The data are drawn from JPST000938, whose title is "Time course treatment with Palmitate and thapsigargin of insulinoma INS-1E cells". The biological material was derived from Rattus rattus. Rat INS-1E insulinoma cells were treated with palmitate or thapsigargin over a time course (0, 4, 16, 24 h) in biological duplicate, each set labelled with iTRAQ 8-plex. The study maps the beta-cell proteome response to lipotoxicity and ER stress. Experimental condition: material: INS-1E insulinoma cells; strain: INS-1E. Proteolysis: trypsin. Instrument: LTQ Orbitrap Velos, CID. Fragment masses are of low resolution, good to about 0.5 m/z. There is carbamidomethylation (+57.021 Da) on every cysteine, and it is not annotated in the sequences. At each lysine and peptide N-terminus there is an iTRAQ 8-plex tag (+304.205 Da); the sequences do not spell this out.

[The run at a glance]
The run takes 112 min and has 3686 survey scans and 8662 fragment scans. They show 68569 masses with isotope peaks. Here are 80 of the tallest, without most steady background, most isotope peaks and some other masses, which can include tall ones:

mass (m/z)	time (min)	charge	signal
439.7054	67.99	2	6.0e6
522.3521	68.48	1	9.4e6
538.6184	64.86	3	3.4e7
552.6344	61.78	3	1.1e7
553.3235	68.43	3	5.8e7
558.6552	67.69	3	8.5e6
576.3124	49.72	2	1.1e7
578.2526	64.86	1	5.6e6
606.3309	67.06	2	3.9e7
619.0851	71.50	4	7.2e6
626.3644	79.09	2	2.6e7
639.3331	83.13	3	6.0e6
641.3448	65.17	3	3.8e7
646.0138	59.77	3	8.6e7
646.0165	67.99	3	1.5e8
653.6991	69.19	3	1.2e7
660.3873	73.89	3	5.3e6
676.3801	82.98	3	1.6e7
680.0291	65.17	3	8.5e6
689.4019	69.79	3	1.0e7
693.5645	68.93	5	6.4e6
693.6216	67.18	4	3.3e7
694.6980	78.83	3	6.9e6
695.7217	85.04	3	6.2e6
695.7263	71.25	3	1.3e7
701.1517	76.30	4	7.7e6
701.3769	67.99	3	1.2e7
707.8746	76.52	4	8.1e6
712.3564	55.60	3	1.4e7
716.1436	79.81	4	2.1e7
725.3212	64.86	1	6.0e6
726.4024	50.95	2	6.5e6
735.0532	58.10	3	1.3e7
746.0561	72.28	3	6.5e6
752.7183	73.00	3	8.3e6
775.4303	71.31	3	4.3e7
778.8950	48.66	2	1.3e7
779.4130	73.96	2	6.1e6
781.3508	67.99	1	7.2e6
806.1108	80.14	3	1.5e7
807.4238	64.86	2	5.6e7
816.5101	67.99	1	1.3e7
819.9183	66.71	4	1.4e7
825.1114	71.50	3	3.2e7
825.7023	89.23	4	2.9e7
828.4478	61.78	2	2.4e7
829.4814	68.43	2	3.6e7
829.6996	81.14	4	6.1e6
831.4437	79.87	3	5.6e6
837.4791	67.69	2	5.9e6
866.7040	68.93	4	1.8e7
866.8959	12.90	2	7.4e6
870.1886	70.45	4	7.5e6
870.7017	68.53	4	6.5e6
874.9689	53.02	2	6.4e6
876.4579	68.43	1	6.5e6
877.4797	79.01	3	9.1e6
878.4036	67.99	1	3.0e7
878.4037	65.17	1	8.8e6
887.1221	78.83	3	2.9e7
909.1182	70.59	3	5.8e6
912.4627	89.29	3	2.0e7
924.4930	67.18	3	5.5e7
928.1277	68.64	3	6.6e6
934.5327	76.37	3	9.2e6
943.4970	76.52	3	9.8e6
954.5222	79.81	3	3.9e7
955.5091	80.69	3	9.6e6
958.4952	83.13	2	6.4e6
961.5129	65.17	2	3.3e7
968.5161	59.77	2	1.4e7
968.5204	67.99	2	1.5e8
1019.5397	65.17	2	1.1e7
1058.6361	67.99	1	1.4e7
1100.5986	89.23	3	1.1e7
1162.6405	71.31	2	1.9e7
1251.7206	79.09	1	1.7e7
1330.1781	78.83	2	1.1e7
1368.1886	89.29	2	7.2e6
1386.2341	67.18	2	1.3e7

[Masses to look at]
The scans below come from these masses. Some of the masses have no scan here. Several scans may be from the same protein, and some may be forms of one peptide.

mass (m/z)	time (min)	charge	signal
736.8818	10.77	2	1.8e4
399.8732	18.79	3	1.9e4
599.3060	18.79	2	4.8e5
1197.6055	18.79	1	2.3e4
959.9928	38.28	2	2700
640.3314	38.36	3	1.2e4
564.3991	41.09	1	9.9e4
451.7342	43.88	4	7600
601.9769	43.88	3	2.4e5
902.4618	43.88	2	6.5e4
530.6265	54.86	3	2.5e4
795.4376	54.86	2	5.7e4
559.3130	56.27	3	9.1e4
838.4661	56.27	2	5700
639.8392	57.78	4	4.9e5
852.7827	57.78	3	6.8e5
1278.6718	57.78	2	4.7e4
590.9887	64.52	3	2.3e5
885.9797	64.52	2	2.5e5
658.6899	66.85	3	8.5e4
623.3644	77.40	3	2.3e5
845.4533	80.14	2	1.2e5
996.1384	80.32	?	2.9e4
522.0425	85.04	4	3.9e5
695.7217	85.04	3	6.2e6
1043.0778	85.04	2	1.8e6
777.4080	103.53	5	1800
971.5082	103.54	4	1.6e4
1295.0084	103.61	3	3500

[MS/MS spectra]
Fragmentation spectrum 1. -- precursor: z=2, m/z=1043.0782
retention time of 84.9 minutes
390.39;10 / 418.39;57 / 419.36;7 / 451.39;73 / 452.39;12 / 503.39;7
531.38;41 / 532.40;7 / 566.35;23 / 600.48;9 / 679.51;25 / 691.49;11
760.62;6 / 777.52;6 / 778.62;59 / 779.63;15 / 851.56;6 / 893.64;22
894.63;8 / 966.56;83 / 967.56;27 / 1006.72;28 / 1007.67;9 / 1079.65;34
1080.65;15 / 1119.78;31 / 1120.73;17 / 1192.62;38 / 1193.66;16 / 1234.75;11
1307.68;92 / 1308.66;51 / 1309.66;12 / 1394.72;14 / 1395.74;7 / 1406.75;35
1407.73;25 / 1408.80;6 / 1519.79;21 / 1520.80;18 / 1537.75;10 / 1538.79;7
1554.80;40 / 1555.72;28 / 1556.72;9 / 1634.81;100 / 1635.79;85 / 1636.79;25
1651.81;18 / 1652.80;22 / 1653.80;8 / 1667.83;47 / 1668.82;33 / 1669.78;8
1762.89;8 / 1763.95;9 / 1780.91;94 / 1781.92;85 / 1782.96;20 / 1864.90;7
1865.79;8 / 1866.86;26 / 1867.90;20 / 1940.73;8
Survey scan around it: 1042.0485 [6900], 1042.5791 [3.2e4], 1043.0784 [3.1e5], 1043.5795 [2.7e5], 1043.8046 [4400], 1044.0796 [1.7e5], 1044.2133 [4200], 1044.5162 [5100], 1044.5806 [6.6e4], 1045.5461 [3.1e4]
Fragment matches:
  390.39 a1
  418.39 b1
  419.36 b1 M+1
  451.39 y1
  452.39 y1 M+1
  503.39 a2
  531.38 b2
  532.40 b2 M+1
  566.35 y2
  679.51 y3
  691.49 b3
  760.62 y4-H2O
  778.62 y4
  779.63 y4 M+1
  851.56 b4
  893.64 y5
  894.63 y5 M+1
  966.56 b5
  967.56 b5 M+1
  1006.72 y6
  1007.67 y6 M+1
  1079.65 b6
  1080.65 b6 M+1
  1119.78 y7
  1120.73 y7 M+1
  1192.62 b7
  1193.66 b7 M+1
  1234.75 y8
  1307.68 b8
  1308.66 b8 M+1
  1394.72 y9
  1395.74 y9 M+1
  1406.75 b9
  1407.73 b9 M+1
  1519.79 b10
  1520.80 b10 M+1
  1537.75 y10-NH3
  1538.79 y10-NH3 M+1
  1554.80 y10
  1555.72 y10 M+1
  1634.81 b11
  1635.79 b11 M+1
  1667.83 y11
  1668.82 y11 M+1
Sequence: LICCDILDVLDK
Estimated confidence: 99%
Protein: 14-3-3 protein epsilon (Ywhae, P62260, Rattus norvegicus)

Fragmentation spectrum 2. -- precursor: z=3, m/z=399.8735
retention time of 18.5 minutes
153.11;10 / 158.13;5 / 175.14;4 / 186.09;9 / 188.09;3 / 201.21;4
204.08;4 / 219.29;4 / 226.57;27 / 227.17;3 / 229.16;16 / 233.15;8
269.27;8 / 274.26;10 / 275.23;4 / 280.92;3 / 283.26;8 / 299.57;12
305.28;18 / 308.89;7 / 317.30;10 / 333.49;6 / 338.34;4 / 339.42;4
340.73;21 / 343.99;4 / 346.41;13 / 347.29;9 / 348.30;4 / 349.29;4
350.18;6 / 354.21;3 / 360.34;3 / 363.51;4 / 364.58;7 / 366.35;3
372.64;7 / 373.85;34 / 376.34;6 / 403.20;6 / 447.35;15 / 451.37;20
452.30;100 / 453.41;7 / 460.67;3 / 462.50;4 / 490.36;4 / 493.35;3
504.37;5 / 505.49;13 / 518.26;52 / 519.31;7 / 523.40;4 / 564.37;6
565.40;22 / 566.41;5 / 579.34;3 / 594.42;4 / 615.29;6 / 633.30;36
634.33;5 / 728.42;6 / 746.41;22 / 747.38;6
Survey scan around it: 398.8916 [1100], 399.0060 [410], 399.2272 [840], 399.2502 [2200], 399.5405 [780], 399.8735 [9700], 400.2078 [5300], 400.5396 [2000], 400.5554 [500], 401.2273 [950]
Fragment matches:
  158.13 y1-NH3
  175.14 y1
  274.26 y2
  317.30 y5^2+
  340.73 b3^2+
  373.85 y6^2+
  403.20 y3
  452.30 b1
  453.41 b1 M+1
  518.26 y4
  519.31 y4 M+1
  565.40 b2
  566.41 b2 M+1
  633.30 y5
  634.33 y5 M+1
  746.41 y6
  747.38 y6 M+1
Sequence: M[+15.9949]IDDEVR
Estimated confidence: 99%
Protein: a variant or close relative of AFG3 (ATPase family gene 3)-like 1 (Afg3l1, A0A8I6GMC1, Rattus norvegicus)

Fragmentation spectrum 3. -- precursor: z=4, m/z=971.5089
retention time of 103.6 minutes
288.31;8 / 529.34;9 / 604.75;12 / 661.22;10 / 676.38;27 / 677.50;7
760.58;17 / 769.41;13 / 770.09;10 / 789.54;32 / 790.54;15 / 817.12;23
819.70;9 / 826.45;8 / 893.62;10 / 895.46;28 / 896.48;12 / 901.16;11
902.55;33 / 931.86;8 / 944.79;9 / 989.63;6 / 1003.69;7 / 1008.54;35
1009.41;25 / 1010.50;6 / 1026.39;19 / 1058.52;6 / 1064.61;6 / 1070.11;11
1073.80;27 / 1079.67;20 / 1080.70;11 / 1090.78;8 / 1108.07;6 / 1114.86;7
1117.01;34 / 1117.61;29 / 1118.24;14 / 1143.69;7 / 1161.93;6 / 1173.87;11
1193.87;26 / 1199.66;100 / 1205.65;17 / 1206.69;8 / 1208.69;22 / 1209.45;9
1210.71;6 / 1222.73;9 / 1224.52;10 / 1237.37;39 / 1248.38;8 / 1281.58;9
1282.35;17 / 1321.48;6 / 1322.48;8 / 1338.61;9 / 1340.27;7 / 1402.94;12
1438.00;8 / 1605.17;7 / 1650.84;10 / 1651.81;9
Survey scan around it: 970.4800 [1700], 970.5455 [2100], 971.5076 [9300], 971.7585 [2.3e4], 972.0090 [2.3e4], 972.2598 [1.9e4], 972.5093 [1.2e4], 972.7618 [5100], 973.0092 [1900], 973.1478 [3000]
Fragment matches:
  288.31 y2
  529.34 y4
  676.38 y5
  677.50 y5 M+1
  769.41 b12^2+
  789.54 y6
  790.54 y6 M+1
  819.70 y11^2+
  895.46 b6
  896.48 b6 M+1
  901.16 y12^2+
  902.55 y7
  944.79 y13^2+
  989.63 b16-H2O^2+
  1003.69 y8
  1008.54 b7
  1009.41 b7 M+1
  1064.61 y15-H2O^2+
  1073.80 y15^2+
  1079.67 b8
  1080.70 b8 M+1
  1090.78 y9
  1108.07 y16-H2O^2+
  1117.01 y16^2+
  1173.87 y17^2+
  1205.65 y10
  1206.69 y10 M+1
  1208.69 b9
  1224.52 y18^2+
  1281.58 y19^2+
  1338.61 y20^2+
  1402.94 y21^2+
  1650.84 b13
  1651.81 b13 M+1
Sequence: AAFDDAIAELDTLSEESYKDSTLIM[+15.9949]QLLR
Estimated confidence: 99%
Protein: 14-3-3 protein epsilon (Ywhae, P62260, Rattus norvegicus)

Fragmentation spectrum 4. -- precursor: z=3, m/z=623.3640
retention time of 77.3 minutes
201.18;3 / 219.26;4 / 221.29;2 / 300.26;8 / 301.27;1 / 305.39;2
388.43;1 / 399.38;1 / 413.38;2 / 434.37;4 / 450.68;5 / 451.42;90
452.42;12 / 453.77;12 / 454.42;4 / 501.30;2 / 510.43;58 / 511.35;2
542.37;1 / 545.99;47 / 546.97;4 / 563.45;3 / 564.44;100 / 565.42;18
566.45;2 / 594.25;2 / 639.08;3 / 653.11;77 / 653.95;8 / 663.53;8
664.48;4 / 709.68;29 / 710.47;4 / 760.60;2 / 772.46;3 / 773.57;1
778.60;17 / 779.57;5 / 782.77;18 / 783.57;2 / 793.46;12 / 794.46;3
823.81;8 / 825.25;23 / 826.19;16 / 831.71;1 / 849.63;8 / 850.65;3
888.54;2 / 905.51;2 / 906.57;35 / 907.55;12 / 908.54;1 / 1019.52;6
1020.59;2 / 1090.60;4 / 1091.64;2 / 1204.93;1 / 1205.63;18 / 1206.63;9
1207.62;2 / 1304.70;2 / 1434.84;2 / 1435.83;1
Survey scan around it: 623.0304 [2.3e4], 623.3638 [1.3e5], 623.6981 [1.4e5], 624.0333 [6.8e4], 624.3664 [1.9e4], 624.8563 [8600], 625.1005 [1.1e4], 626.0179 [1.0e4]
Fragment matches:
  451.42 y1
  452.42 y1 M+1
  453.77 b5^2+
  510.43 b6^2+
  545.99 b7^2+
  564.44 y2
  565.42 y2 M+1
  653.11 b9^2+
  663.53 y3
  709.68 b10^2+
  778.60 y4
  779.57 y4 M+1
  793.46 b4
  794.46 b4 M+1
  849.63 y5
  850.65 y5 M+1
  906.57 b5
  907.55 b5 M+1
  1019.52 b6
  1020.59 b6 M+1
  1090.60 b7
  1091.64 b7 M+1
  1205.63 b8
  1206.63 b8 M+1
Sequence: ETEEILADVLK
Estimated confidence: 99%
Protein: Eukaryotic translation initiation factor 6 (Eif6, Q3KRD8, Rattus norvegicus)

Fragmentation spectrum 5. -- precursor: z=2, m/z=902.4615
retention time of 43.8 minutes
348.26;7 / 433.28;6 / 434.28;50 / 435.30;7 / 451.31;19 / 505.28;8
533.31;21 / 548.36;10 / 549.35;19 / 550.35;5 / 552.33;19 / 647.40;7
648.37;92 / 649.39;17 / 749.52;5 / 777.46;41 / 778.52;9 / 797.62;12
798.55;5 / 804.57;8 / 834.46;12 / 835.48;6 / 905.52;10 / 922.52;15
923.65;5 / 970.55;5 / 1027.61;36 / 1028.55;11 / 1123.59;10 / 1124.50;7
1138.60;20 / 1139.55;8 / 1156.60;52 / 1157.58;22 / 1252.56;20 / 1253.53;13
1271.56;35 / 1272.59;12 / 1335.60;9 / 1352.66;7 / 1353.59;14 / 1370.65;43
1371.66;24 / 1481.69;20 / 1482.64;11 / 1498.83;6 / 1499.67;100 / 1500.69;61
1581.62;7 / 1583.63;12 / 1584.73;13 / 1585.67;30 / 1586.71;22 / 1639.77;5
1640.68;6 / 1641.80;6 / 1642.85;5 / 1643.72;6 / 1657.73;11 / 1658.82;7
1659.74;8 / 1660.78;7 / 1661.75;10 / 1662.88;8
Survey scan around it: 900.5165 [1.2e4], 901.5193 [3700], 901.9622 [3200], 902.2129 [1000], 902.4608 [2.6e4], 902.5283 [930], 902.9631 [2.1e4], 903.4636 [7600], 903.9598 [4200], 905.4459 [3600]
Fragment matches:
  433.28 y1-H2O
  434.28 b1
  435.30 b1 M+1
  451.31 y1
  505.28 a2
  533.31 b2
  552.33 y2
  648.37 b3
  649.39 b3 M+1
  749.52 a4
  777.46 b4
  778.52 b4 M+1
  834.46 b5
  835.48 b5 M+1
  905.52 b6
  970.55 y5
  1027.61 y6
  1028.55 y6 M+1
  1123.59 b7
  1124.50 b7 M+1
  1138.60 y7-H2O
  1156.60 y7
  1157.58 y7 M+1
  1252.56 b8
  1253.53 b8 M+1
  1271.56 y8
  1272.59 y8 M+1
  1335.60 b9-H2O
  1352.66 y9-H2O
  1353.59 b9
  1370.65 y9
  1371.66 y9 M+1
Sequence: EVDEGAW[+31.9898]ETK
Estimated confidence: 90%
Protein: Protein LYRIC (Mtdh, Q9Z1W6, Rattus norvegicus)

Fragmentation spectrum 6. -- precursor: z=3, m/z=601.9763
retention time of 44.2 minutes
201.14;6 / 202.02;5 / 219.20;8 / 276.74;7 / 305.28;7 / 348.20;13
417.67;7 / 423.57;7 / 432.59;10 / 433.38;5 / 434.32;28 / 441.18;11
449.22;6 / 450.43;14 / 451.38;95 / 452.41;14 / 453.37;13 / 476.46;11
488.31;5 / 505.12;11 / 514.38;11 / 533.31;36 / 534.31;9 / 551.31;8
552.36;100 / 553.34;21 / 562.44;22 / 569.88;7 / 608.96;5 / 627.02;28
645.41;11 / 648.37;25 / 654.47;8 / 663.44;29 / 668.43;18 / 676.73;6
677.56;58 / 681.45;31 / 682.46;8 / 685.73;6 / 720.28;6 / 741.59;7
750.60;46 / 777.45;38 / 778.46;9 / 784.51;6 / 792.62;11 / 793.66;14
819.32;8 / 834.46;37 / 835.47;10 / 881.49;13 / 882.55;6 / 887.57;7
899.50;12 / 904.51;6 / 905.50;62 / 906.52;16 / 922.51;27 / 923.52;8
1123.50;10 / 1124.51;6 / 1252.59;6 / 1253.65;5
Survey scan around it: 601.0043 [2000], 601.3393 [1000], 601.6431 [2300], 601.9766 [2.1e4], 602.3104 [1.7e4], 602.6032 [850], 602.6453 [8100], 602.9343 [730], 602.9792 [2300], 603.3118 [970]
Same neutral mass as scan 5, at another charge and at about the same time. Recurring here: that scan's b3, b4, b5, b6, b7, b8, y1 and y2.
Fragment matches:
  276.74 y2^2+
  417.67 b5^2+
  434.32 b1
  450.43 y4^2+
  451.38 y1
  452.41 y1 M+1
  514.38 y6^2+
  533.31 b2
  534.31 b2 M+1
  552.36 y2
  553.34 y2 M+1
  562.44 b7^2+
  569.88 y7-H2O^2+
  627.02 b8^2+
  648.37 b3
  663.44 y3-H2O
  668.43 b9-H2O^2+
  677.56 b9^2+
  681.45 y3
  682.46 y3 M+1
  777.45 b4
  778.46 b4 M+1
  834.46 b5
  835.47 b5 M+1
  881.49 y4-H2O
  887.57 b6-H2O
  899.50 y4
  905.50 b6
  906.52 b6 M+1
  1123.50 b7
  1124.51 b7 M+1
  1252.59 b8
Sequence: EVDEGAW[+31.9898]ETK
Estimated confidence: 90%
Protein: Protein LYRIC (Mtdh, Q9Z1W6, Rattus norvegicus)

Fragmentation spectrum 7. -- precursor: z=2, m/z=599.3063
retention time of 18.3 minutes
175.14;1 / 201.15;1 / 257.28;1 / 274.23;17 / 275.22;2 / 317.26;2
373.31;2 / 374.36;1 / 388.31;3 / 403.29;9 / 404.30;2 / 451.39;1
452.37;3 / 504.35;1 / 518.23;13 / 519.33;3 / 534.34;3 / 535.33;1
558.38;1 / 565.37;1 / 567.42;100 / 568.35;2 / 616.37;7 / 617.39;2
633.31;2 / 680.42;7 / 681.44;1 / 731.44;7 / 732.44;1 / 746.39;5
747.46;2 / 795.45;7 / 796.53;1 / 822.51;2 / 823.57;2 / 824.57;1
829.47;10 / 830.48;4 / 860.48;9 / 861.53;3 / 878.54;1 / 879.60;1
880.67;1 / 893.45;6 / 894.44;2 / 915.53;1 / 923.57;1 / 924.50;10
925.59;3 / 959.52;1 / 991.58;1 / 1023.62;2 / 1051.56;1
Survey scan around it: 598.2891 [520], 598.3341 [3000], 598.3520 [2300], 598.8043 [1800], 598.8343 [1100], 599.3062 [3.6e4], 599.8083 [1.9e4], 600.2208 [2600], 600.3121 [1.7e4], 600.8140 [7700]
Same neutral mass as scan 2, at another charge and at about the same time. The peaks in common include scan 2's b1, y2, y3, y4, y5, y5^2+ and y6.
Fragment matches:
  274.23 y2
  317.26 y5^2+
  403.29 y3
  404.30 y3 M+1
  452.37 b1
  518.23 y4
  519.33 y4 M+1
  616.37 y5-NH3
  617.39 y5-NH3 M+1
  633.31 y5
  680.42 b3
  681.44 b3 M+1
  746.39 y6
  747.46 y6 M+1
  795.45 b4
  796.53 b4 M+1
  924.50 b5
  925.59 b5 M+1
Sequence: M[+15.9949]IDDEVR
Estimated confidence: 99%
Protein: a variant or close relative of AFG3 (ATPase family gene 3)-like 1 (Afg3l1, A0A8I6GMC1, Rattus norvegicus)

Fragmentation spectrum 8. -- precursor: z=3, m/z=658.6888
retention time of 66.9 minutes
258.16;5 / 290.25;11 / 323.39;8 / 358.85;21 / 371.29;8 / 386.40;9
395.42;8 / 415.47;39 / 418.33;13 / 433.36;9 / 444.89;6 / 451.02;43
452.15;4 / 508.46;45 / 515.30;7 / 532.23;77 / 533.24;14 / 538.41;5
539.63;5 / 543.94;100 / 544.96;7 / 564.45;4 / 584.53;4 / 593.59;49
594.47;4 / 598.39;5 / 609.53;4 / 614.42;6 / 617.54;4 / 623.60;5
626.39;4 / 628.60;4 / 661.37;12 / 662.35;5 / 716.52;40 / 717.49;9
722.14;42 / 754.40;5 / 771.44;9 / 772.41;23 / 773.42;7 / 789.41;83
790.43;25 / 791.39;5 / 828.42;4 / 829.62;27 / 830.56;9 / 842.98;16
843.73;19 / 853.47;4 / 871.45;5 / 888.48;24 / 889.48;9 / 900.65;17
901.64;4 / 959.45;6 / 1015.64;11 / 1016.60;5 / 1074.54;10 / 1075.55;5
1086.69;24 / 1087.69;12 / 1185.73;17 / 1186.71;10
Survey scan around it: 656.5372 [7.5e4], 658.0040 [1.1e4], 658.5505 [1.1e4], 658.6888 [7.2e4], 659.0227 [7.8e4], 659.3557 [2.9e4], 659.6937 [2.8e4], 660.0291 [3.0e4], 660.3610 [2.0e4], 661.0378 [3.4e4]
Fragment matches:
  290.25 y2
  358.85 b4^2+
  395.42 y6^2+
  415.47 b5^2+
  418.33 y3
  433.36 b1
  444.89 y7^2+
  451.02 b6^2+
  508.46 b7^2+
  532.23 y4
  533.24 y4 M+1
  543.94 b8^2+
  564.45 y10-H2O^2+
  584.53 b9-H2O^2+
  593.59 b9^2+
  617.54 a3
  661.37 y5
  662.35 y5 M+1
  716.52 b4
  717.49 b4 M+1
  722.14 b11^2+ or y13^2+
  771.44 y14^2+ or y6-H2O
  772.41 y6-NH3
  773.42 y6-NH3 M+1
  789.41 y6
  790.43 y6 M+1
  829.62 b5
  830.56 b5 M+1
  842.98 b13^2+
  871.45 y7-NH3
  888.48 y7
  889.48 y7 M+1
  900.65 b6
  901.64 b6 M+1
  959.45 y8
  1015.64 b7
  1016.60 b7 M+1
  1074.54 y9
  1075.55 y9 M+1
  1086.69 b8
  1087.69 b8 M+1
  1185.73 b9
  1186.71 b9 M+1
Sequence: QVIALADAVQENQDR
Estimated confidence: 99%
Protein: Bardet-Biedl syndrome 9 (Bbs9, A0A1B0GWY0, Rattus norvegicus)

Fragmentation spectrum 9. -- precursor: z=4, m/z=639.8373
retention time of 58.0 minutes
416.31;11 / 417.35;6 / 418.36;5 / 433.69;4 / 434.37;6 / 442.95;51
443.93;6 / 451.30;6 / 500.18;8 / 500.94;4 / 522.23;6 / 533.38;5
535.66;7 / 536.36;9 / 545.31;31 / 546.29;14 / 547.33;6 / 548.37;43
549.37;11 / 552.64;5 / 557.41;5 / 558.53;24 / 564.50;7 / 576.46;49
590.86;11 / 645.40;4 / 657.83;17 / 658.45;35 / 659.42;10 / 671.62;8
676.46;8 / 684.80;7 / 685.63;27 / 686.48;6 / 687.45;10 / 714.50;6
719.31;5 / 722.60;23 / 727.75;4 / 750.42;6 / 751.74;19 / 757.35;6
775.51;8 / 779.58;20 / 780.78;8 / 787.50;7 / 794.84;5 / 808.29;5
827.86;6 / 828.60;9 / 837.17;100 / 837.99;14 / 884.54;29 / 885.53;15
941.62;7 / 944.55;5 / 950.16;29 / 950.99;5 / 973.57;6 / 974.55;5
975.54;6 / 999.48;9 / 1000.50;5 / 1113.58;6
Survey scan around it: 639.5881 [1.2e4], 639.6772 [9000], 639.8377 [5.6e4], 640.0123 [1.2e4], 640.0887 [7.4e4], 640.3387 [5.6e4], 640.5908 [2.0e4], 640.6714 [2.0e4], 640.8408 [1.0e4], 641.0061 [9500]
Fragment matches:
  416.31 y3
  442.95 y7^2+
  533.38 b2
  545.31 y4
  546.29 y4 M+1
  548.37 y9-H2O^2+
  557.41 y9^2+
  576.46 a3 or b5^2+
  657.83 b6^2+
  658.45 y5
  659.42 y5 M+1
  722.60 b7^2+
  779.58 b8^2+
  787.50 y6
  837.17 b9^2+
  884.54 y7
  950.16 b11^2+
  999.48 y8
  1000.50 y8 M+1
  1113.58 y9
Sequence: LDADKYENDPELEQIR
Estimated confidence: 99%
Protein: Acireductone dioxygenase (Adi1, Q562C9, Rattus norvegicus)

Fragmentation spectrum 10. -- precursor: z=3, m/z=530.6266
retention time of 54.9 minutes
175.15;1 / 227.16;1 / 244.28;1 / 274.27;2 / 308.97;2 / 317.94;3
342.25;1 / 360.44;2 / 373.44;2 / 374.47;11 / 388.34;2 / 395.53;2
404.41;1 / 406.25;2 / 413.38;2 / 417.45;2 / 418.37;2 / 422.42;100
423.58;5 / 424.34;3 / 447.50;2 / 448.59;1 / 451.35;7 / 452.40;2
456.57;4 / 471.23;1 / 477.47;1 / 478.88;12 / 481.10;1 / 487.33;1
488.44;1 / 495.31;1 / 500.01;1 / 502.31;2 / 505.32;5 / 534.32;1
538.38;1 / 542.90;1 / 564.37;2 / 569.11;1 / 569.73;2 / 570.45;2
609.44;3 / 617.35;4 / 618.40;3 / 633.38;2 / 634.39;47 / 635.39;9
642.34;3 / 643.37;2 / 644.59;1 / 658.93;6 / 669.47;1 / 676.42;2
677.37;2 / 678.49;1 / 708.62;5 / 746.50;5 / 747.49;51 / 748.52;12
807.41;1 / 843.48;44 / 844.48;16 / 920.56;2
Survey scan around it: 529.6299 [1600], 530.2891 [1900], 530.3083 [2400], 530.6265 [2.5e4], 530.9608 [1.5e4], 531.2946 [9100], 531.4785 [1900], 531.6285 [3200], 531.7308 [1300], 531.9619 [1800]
Fragment matches:
  374.47 b4^2+
  422.42 y7^2+
  478.88 y8^2+
  505.32 b2
  609.44 b8^2+
  617.35 y5
  634.39 b3
  635.39 b3 M+1
  658.93 b9^2+
  708.62 b10^2+
  746.50 y6
  747.49 b4
  748.52 b4 M+1
  843.48 y7
Sequence: TVEIPEDEVVR
Estimated confidence: 99%
Protein: Protein LYRIC (Mtdh, Q9Z1W6, Rattus norvegicus)

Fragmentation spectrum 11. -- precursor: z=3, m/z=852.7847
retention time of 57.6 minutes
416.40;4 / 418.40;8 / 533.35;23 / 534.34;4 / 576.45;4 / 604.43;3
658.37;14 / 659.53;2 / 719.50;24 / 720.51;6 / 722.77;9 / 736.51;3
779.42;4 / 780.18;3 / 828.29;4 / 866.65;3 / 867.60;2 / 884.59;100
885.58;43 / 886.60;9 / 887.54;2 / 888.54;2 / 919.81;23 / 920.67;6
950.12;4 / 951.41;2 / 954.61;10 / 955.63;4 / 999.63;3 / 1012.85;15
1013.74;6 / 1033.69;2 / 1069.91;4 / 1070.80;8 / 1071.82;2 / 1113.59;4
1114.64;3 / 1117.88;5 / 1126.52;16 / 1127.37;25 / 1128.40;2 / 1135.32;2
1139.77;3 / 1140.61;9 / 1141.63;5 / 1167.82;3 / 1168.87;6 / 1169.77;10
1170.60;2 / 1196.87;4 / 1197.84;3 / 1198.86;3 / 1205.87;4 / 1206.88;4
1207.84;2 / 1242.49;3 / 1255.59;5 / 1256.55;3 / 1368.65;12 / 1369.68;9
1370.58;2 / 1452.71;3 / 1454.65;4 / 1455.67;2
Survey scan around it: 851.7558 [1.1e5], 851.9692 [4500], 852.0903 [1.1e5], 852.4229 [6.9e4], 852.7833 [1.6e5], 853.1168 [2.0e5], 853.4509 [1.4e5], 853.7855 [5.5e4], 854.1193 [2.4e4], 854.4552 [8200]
The same neutral mass as scan 9, in a different charge state and at about the same time. Shared peaks include that scan's b2, b7^2+, b8^2+, b11^2+, y3, y7, y8 and y9.
Fragment matches:
  416.40 y3
  418.40 b1
  533.35 b2
  534.34 b2 M+1
  604.43 b3
  658.37 y5 or b6^2+
  719.50 b4
  720.51 b4 M+1
  722.77 b7^2+
  779.42 b8^2+
  866.65 y7-H2O
  884.59 y7
  919.81 y12^2+
  950.12 b11^2+
  999.63 y8
  1012.85 y14^2+
  1113.59 y9
  1114.64 y9 M+1
  1126.52 b14-H2O^2+ or b14-NH3^2+
  1135.32 b14^2+
Sequence: LDADKYENDPELEQIR
Estimated confidence: 99%
Protein: Acireductone dioxygenase (Adi1, Q562C9, Rattus norvegicus)

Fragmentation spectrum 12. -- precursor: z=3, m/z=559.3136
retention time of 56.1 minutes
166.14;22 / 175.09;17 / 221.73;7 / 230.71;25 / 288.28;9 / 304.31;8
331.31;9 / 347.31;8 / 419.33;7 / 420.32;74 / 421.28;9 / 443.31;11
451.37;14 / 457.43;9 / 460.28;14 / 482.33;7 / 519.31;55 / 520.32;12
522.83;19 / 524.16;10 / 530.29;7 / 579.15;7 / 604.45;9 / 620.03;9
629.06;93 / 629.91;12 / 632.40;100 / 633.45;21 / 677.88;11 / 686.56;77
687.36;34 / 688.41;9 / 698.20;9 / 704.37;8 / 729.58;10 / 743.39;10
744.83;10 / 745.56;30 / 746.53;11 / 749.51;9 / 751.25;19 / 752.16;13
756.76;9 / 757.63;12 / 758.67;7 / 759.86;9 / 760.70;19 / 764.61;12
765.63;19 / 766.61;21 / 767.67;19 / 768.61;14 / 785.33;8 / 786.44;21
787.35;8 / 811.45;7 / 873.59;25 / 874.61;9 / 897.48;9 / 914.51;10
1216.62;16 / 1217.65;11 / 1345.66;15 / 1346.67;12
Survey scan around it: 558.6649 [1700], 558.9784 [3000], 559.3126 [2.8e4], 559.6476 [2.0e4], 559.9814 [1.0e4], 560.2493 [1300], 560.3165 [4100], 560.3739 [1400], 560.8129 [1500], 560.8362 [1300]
Fragment matches:
  166.14 y2^2+
  175.09 y1
  221.73 y3-H2O^2+
  230.71 y3^2+
  288.28 y4^2+
  331.31 y2
  420.32 b1
  421.28 b1 M+1
  443.31 y3-NH3
  457.43 y7-H2O^2+
  460.28 y3
  519.31 b2
  520.32 b2 M+1
  522.83 y8^2+
  579.15 y9^2+
  604.45 a3
  620.03 y10-H2O^2+
  629.06 y10^2+
  632.40 b3
  633.45 b3 M+1
  704.37 y5
  745.56 b4
  746.53 b4 M+1
  873.59 b5
  874.61 b5 M+1
  1216.62 b8
  1217.65 b8 M+1
  1345.66 b9
  1346.67 b9 M+1
Sequence: DVLLQVEDERR
Estimated confidence: 99%
Protein: Myosin-9 (Myh9, Q62812, Rattus norvegicus)

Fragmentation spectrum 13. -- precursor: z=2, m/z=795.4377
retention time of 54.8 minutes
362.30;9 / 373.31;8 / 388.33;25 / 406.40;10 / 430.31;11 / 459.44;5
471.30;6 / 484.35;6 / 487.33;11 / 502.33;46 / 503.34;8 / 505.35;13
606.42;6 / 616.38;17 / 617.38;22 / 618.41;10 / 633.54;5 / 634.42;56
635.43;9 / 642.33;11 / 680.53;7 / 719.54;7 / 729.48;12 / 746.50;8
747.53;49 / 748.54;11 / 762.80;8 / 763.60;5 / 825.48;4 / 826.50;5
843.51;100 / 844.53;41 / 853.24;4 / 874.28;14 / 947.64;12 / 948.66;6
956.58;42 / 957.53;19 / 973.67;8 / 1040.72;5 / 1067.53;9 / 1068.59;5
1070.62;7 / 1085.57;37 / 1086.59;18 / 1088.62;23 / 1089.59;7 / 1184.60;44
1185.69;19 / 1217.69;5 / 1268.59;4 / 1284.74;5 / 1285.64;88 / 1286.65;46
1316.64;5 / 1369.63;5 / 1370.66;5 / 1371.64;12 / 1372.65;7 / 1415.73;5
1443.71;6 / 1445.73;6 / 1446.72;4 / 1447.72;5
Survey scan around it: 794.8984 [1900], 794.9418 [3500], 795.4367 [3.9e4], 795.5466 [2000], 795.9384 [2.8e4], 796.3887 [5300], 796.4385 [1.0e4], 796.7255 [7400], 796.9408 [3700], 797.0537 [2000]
The same neutral mass as scan 10, at another charge and at about the same time. The peaks in common include scan 10's b2, b3, b4, y5, y6 and y7.
Fragment matches:
  373.31 y3
  406.40 b1
  484.35 y4-H2O
  487.33 b2-H2O
  502.33 y4
  503.34 y4 M+1
  505.35 b2
  606.42 a3
  616.38 b3-H2O
  617.38 y5
  618.41 y5 M+1
  634.42 b3
  635.43 b3 M+1
  719.54 a4
  729.48 b4-H2O
  746.50 y6
  747.53 b4
  748.54 b4 M+1
  825.48 y7-H2O
  843.51 y7
  956.58 y8
  957.53 y8 M+1
  973.67 b6
  1067.53 y9-H2O
  1070.62 b7-H2O
  1085.57 y9
  1086.59 y9 M+1
  1088.62 b7
  1089.59 b7 M+1
  1184.60 y10
  1185.69 y10 M+1
  1217.69 b8
  1316.64 b9
  1415.73 b10
Sequence: TVEIPEDEVVR
Estimated confidence: 99%
Protein: Protein LYRIC (Mtdh, Q9Z1W6, Rattus norvegicus)

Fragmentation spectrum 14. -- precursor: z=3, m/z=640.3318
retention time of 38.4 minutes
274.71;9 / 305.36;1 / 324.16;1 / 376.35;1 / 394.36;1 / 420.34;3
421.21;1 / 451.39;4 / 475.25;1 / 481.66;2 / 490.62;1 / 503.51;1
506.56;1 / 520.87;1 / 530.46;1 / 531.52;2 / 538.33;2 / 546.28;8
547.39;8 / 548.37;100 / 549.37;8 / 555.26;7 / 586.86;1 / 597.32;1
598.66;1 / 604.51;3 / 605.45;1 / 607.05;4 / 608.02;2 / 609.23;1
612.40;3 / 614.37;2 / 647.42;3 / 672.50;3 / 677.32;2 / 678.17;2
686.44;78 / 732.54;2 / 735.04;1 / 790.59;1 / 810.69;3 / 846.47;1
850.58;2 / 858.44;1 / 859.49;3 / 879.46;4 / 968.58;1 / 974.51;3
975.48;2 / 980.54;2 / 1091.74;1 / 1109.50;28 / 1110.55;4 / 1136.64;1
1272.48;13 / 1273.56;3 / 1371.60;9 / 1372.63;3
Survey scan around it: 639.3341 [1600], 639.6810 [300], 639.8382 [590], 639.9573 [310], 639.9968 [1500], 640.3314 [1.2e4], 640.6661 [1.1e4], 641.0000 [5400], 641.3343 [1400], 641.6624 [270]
Fragment matches:
  274.71 y2^2+
  451.39 y1
  546.28 b7-H2O^2+
  548.37 y2
  549.37 y2 M+1
  555.26 b7^2+
  647.42 y3
  686.44 b9^2+
  810.69 y4
  879.46 b5
  1109.50 b7
  1110.55 b7 M+1
  1272.48 b8
  1273.56 b8 M+1
  1371.60 b9
  1372.63 b9 M+1
Sequence: SENDETEYVPK
Estimated confidence: 99%
Protein: Transferrin receptor protein 1 (Tfrc, Q99376, Rattus norvegicus)

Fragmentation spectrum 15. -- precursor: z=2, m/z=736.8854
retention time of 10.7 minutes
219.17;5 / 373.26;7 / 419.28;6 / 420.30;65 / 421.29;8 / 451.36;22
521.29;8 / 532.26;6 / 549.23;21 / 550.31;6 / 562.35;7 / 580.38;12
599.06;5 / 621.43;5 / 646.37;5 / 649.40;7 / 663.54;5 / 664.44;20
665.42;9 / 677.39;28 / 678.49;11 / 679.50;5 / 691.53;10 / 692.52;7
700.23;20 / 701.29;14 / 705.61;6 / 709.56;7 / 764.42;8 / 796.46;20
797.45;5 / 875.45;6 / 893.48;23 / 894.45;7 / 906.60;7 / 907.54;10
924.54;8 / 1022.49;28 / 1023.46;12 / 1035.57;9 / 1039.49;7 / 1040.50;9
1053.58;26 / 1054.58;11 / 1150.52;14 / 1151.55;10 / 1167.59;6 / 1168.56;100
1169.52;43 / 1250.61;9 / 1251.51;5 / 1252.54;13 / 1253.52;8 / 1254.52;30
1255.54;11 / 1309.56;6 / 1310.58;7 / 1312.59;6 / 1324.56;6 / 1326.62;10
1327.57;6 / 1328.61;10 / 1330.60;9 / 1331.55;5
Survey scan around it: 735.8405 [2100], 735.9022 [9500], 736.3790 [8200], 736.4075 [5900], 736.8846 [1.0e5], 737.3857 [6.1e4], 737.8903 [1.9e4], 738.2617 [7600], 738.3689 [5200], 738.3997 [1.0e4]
Fragment matches:
  420.30 b1
  421.29 b1 M+1
  451.36 y1
  521.29 a2
  532.26 b2-NH3
  549.23 b2
  550.31 b2 M+1
  562.35 y2-H2O
  580.38 y2
  649.40 a3
  677.39 b3
  678.49 b3 M+1
  691.53 y3-H2O
  709.56 y3
  764.42 b4
  796.46 y4
  797.45 y4 M+1
  875.45 b5-H2O
  893.48 b5
  894.45 b5 M+1
  906.60 y5-H2O
  907.54 y5-NH3
  924.54 y5
  1022.49 b6
  1023.46 b6 M+1
  1035.57 y6-H2O
  1053.58 y6
  1054.58 y6 M+1
Sequence: DEQSEEK
Estimated confidence: 99%
Protein: Myosin-9 (Myh9, Q62812, Rattus norvegicus)

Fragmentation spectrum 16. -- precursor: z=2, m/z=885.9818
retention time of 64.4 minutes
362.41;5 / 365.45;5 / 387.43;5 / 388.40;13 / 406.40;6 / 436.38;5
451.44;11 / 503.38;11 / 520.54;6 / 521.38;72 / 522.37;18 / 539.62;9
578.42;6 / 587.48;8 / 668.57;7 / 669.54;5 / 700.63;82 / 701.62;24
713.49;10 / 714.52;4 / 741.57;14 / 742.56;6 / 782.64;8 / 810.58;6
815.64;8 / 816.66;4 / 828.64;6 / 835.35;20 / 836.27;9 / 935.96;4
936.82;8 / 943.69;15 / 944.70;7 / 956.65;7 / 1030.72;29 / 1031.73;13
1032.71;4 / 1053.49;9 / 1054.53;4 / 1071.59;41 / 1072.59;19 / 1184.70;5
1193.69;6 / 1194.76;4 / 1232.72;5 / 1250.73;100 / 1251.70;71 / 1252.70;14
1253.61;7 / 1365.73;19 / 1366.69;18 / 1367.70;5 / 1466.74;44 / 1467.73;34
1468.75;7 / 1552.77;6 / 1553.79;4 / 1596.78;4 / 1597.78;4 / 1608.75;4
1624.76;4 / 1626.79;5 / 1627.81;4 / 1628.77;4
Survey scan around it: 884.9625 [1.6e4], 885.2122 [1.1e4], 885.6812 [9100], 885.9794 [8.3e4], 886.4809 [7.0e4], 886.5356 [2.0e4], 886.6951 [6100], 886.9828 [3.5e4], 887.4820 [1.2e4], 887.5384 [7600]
Fragment matches:
  387.43 y3
  406.40 b1
  503.38 b2-H2O
  521.38 b2
  522.37 b2 M+1
  578.42 b3
  587.48 y5
  700.63 y6
  701.62 y6 M+1
  713.49 a4
  741.57 b4
  742.56 b4 M+1
  810.58 b5-H2O
  815.64 y7
  816.66 y7 M+1
  828.64 b5
  943.69 y9
  944.70 y9 M+1
  956.65 b7
  1030.72 y10
  1031.73 y10 M+1
  1053.49 b8-H2O
  1054.53 b8-H2O M+1
  1071.59 b8
  1072.59 b8 M+1
  1184.70 b9
  1193.69 y11
  1194.76 y11 M+1
  1232.72 y12-H2O
  1250.73 y12
  1251.70 y12 M+1
  1365.73 y13
  1366.69 y13 M+1
Sequence: TDGYSGADISIIVR
Estimated confidence: 99%
Protein: Vacuolar protein sorting 4 homolog B (Vps4b, A0ABK0L781, Rattus norvegicus)

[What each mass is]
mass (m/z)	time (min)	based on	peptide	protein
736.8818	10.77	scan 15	DEQSEEK	Myh9
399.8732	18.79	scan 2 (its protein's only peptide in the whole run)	M[+15.9949]IDDEVR	a variant or close relative of Afg3l1 (rests on one peptide)
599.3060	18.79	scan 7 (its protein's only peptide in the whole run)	M[+15.9949]IDDEVR	a variant or close relative of Afg3l1 (rests on one peptide)
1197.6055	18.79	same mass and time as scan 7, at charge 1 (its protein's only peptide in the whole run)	M[+15.9949]IDDEVR	a variant or close relative of Afg3l1 (rests on one peptide)
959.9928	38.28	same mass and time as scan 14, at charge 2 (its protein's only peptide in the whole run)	SENDETEYVPK	Tfrc (rests on one peptide)
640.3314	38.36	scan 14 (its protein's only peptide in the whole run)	SENDETEYVPK	Tfrc (rests on one peptide)
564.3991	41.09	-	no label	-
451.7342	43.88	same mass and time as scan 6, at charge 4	EVDEGAW[+31.9898]ETK	Mtdh
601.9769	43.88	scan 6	EVDEGAW[+31.9898]ETK	Mtdh
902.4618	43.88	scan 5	EVDEGAW[+31.9898]ETK	Mtdh
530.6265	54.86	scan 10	TVEIPEDEVVR	Mtdh
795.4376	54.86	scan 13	TVEIPEDEVVR	Mtdh
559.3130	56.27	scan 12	DVLLQVEDERR	Myh9
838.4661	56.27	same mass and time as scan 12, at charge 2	DVLLQVEDERR	Myh9
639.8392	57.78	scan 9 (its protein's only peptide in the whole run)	LDADKYENDPELEQIR	Adi1 (rests on one peptide)
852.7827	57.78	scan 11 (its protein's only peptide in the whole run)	LDADKYENDPELEQIR	Adi1 (rests on one peptide)
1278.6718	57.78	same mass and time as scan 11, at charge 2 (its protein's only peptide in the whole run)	LDADKYENDPELEQIR	Adi1 (rests on one peptide)
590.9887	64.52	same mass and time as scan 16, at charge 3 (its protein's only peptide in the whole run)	TDGYSGADISIIVR	Vps4b (rests on one peptide)
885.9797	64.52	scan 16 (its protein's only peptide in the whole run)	TDGYSGADISIIVR	Vps4b (rests on one peptide)
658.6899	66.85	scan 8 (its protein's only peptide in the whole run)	QVIALADAVQENQDR	Bbs9 (rests on one peptide)
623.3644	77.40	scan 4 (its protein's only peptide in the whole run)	ETEEILADVLK	Eif6 (rests on one peptide)
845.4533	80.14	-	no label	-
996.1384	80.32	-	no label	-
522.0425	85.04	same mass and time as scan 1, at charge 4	LICCDILDVLDK	Ywhae
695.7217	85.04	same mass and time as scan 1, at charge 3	LICCDILDVLDK	Ywhae
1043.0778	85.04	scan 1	LICCDILDVLDK	Ywhae
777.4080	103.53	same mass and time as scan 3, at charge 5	AAFDDAIAELDTLSEESYKDSTLIM[+15.9949]QLLR	Ywhae
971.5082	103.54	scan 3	AAFDDAIAELDTLSEESYKDSTLIM[+15.9949]QLLR	Ywhae
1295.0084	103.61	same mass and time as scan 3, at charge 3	AAFDDAIAELDTLSEESYKDSTLIM[+15.9949]QLLR	Ywhae

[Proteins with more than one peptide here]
- Scans 1 and 3: 2 peptides of 14-3-3 protein epsilon (Ywhae, P62260, Rattus norvegicus). These scans cover residues 95-106 and 197-225 of its 255 residues.
- Scans 5, 6, 10 and 13: 2 peptides of Protein LYRIC (Mtdh, Q9Z1W6, Rattus norvegicus). These scans cover residues 131-141 and 185-194 of its 581 residues.
- Scans 12 and 15: 2 peptides of Myosin-9 (Myh9, Q62812, Rattus norvegicus). These scans cover residues 1578-1584 and 1847-1857 of its 1961 residues.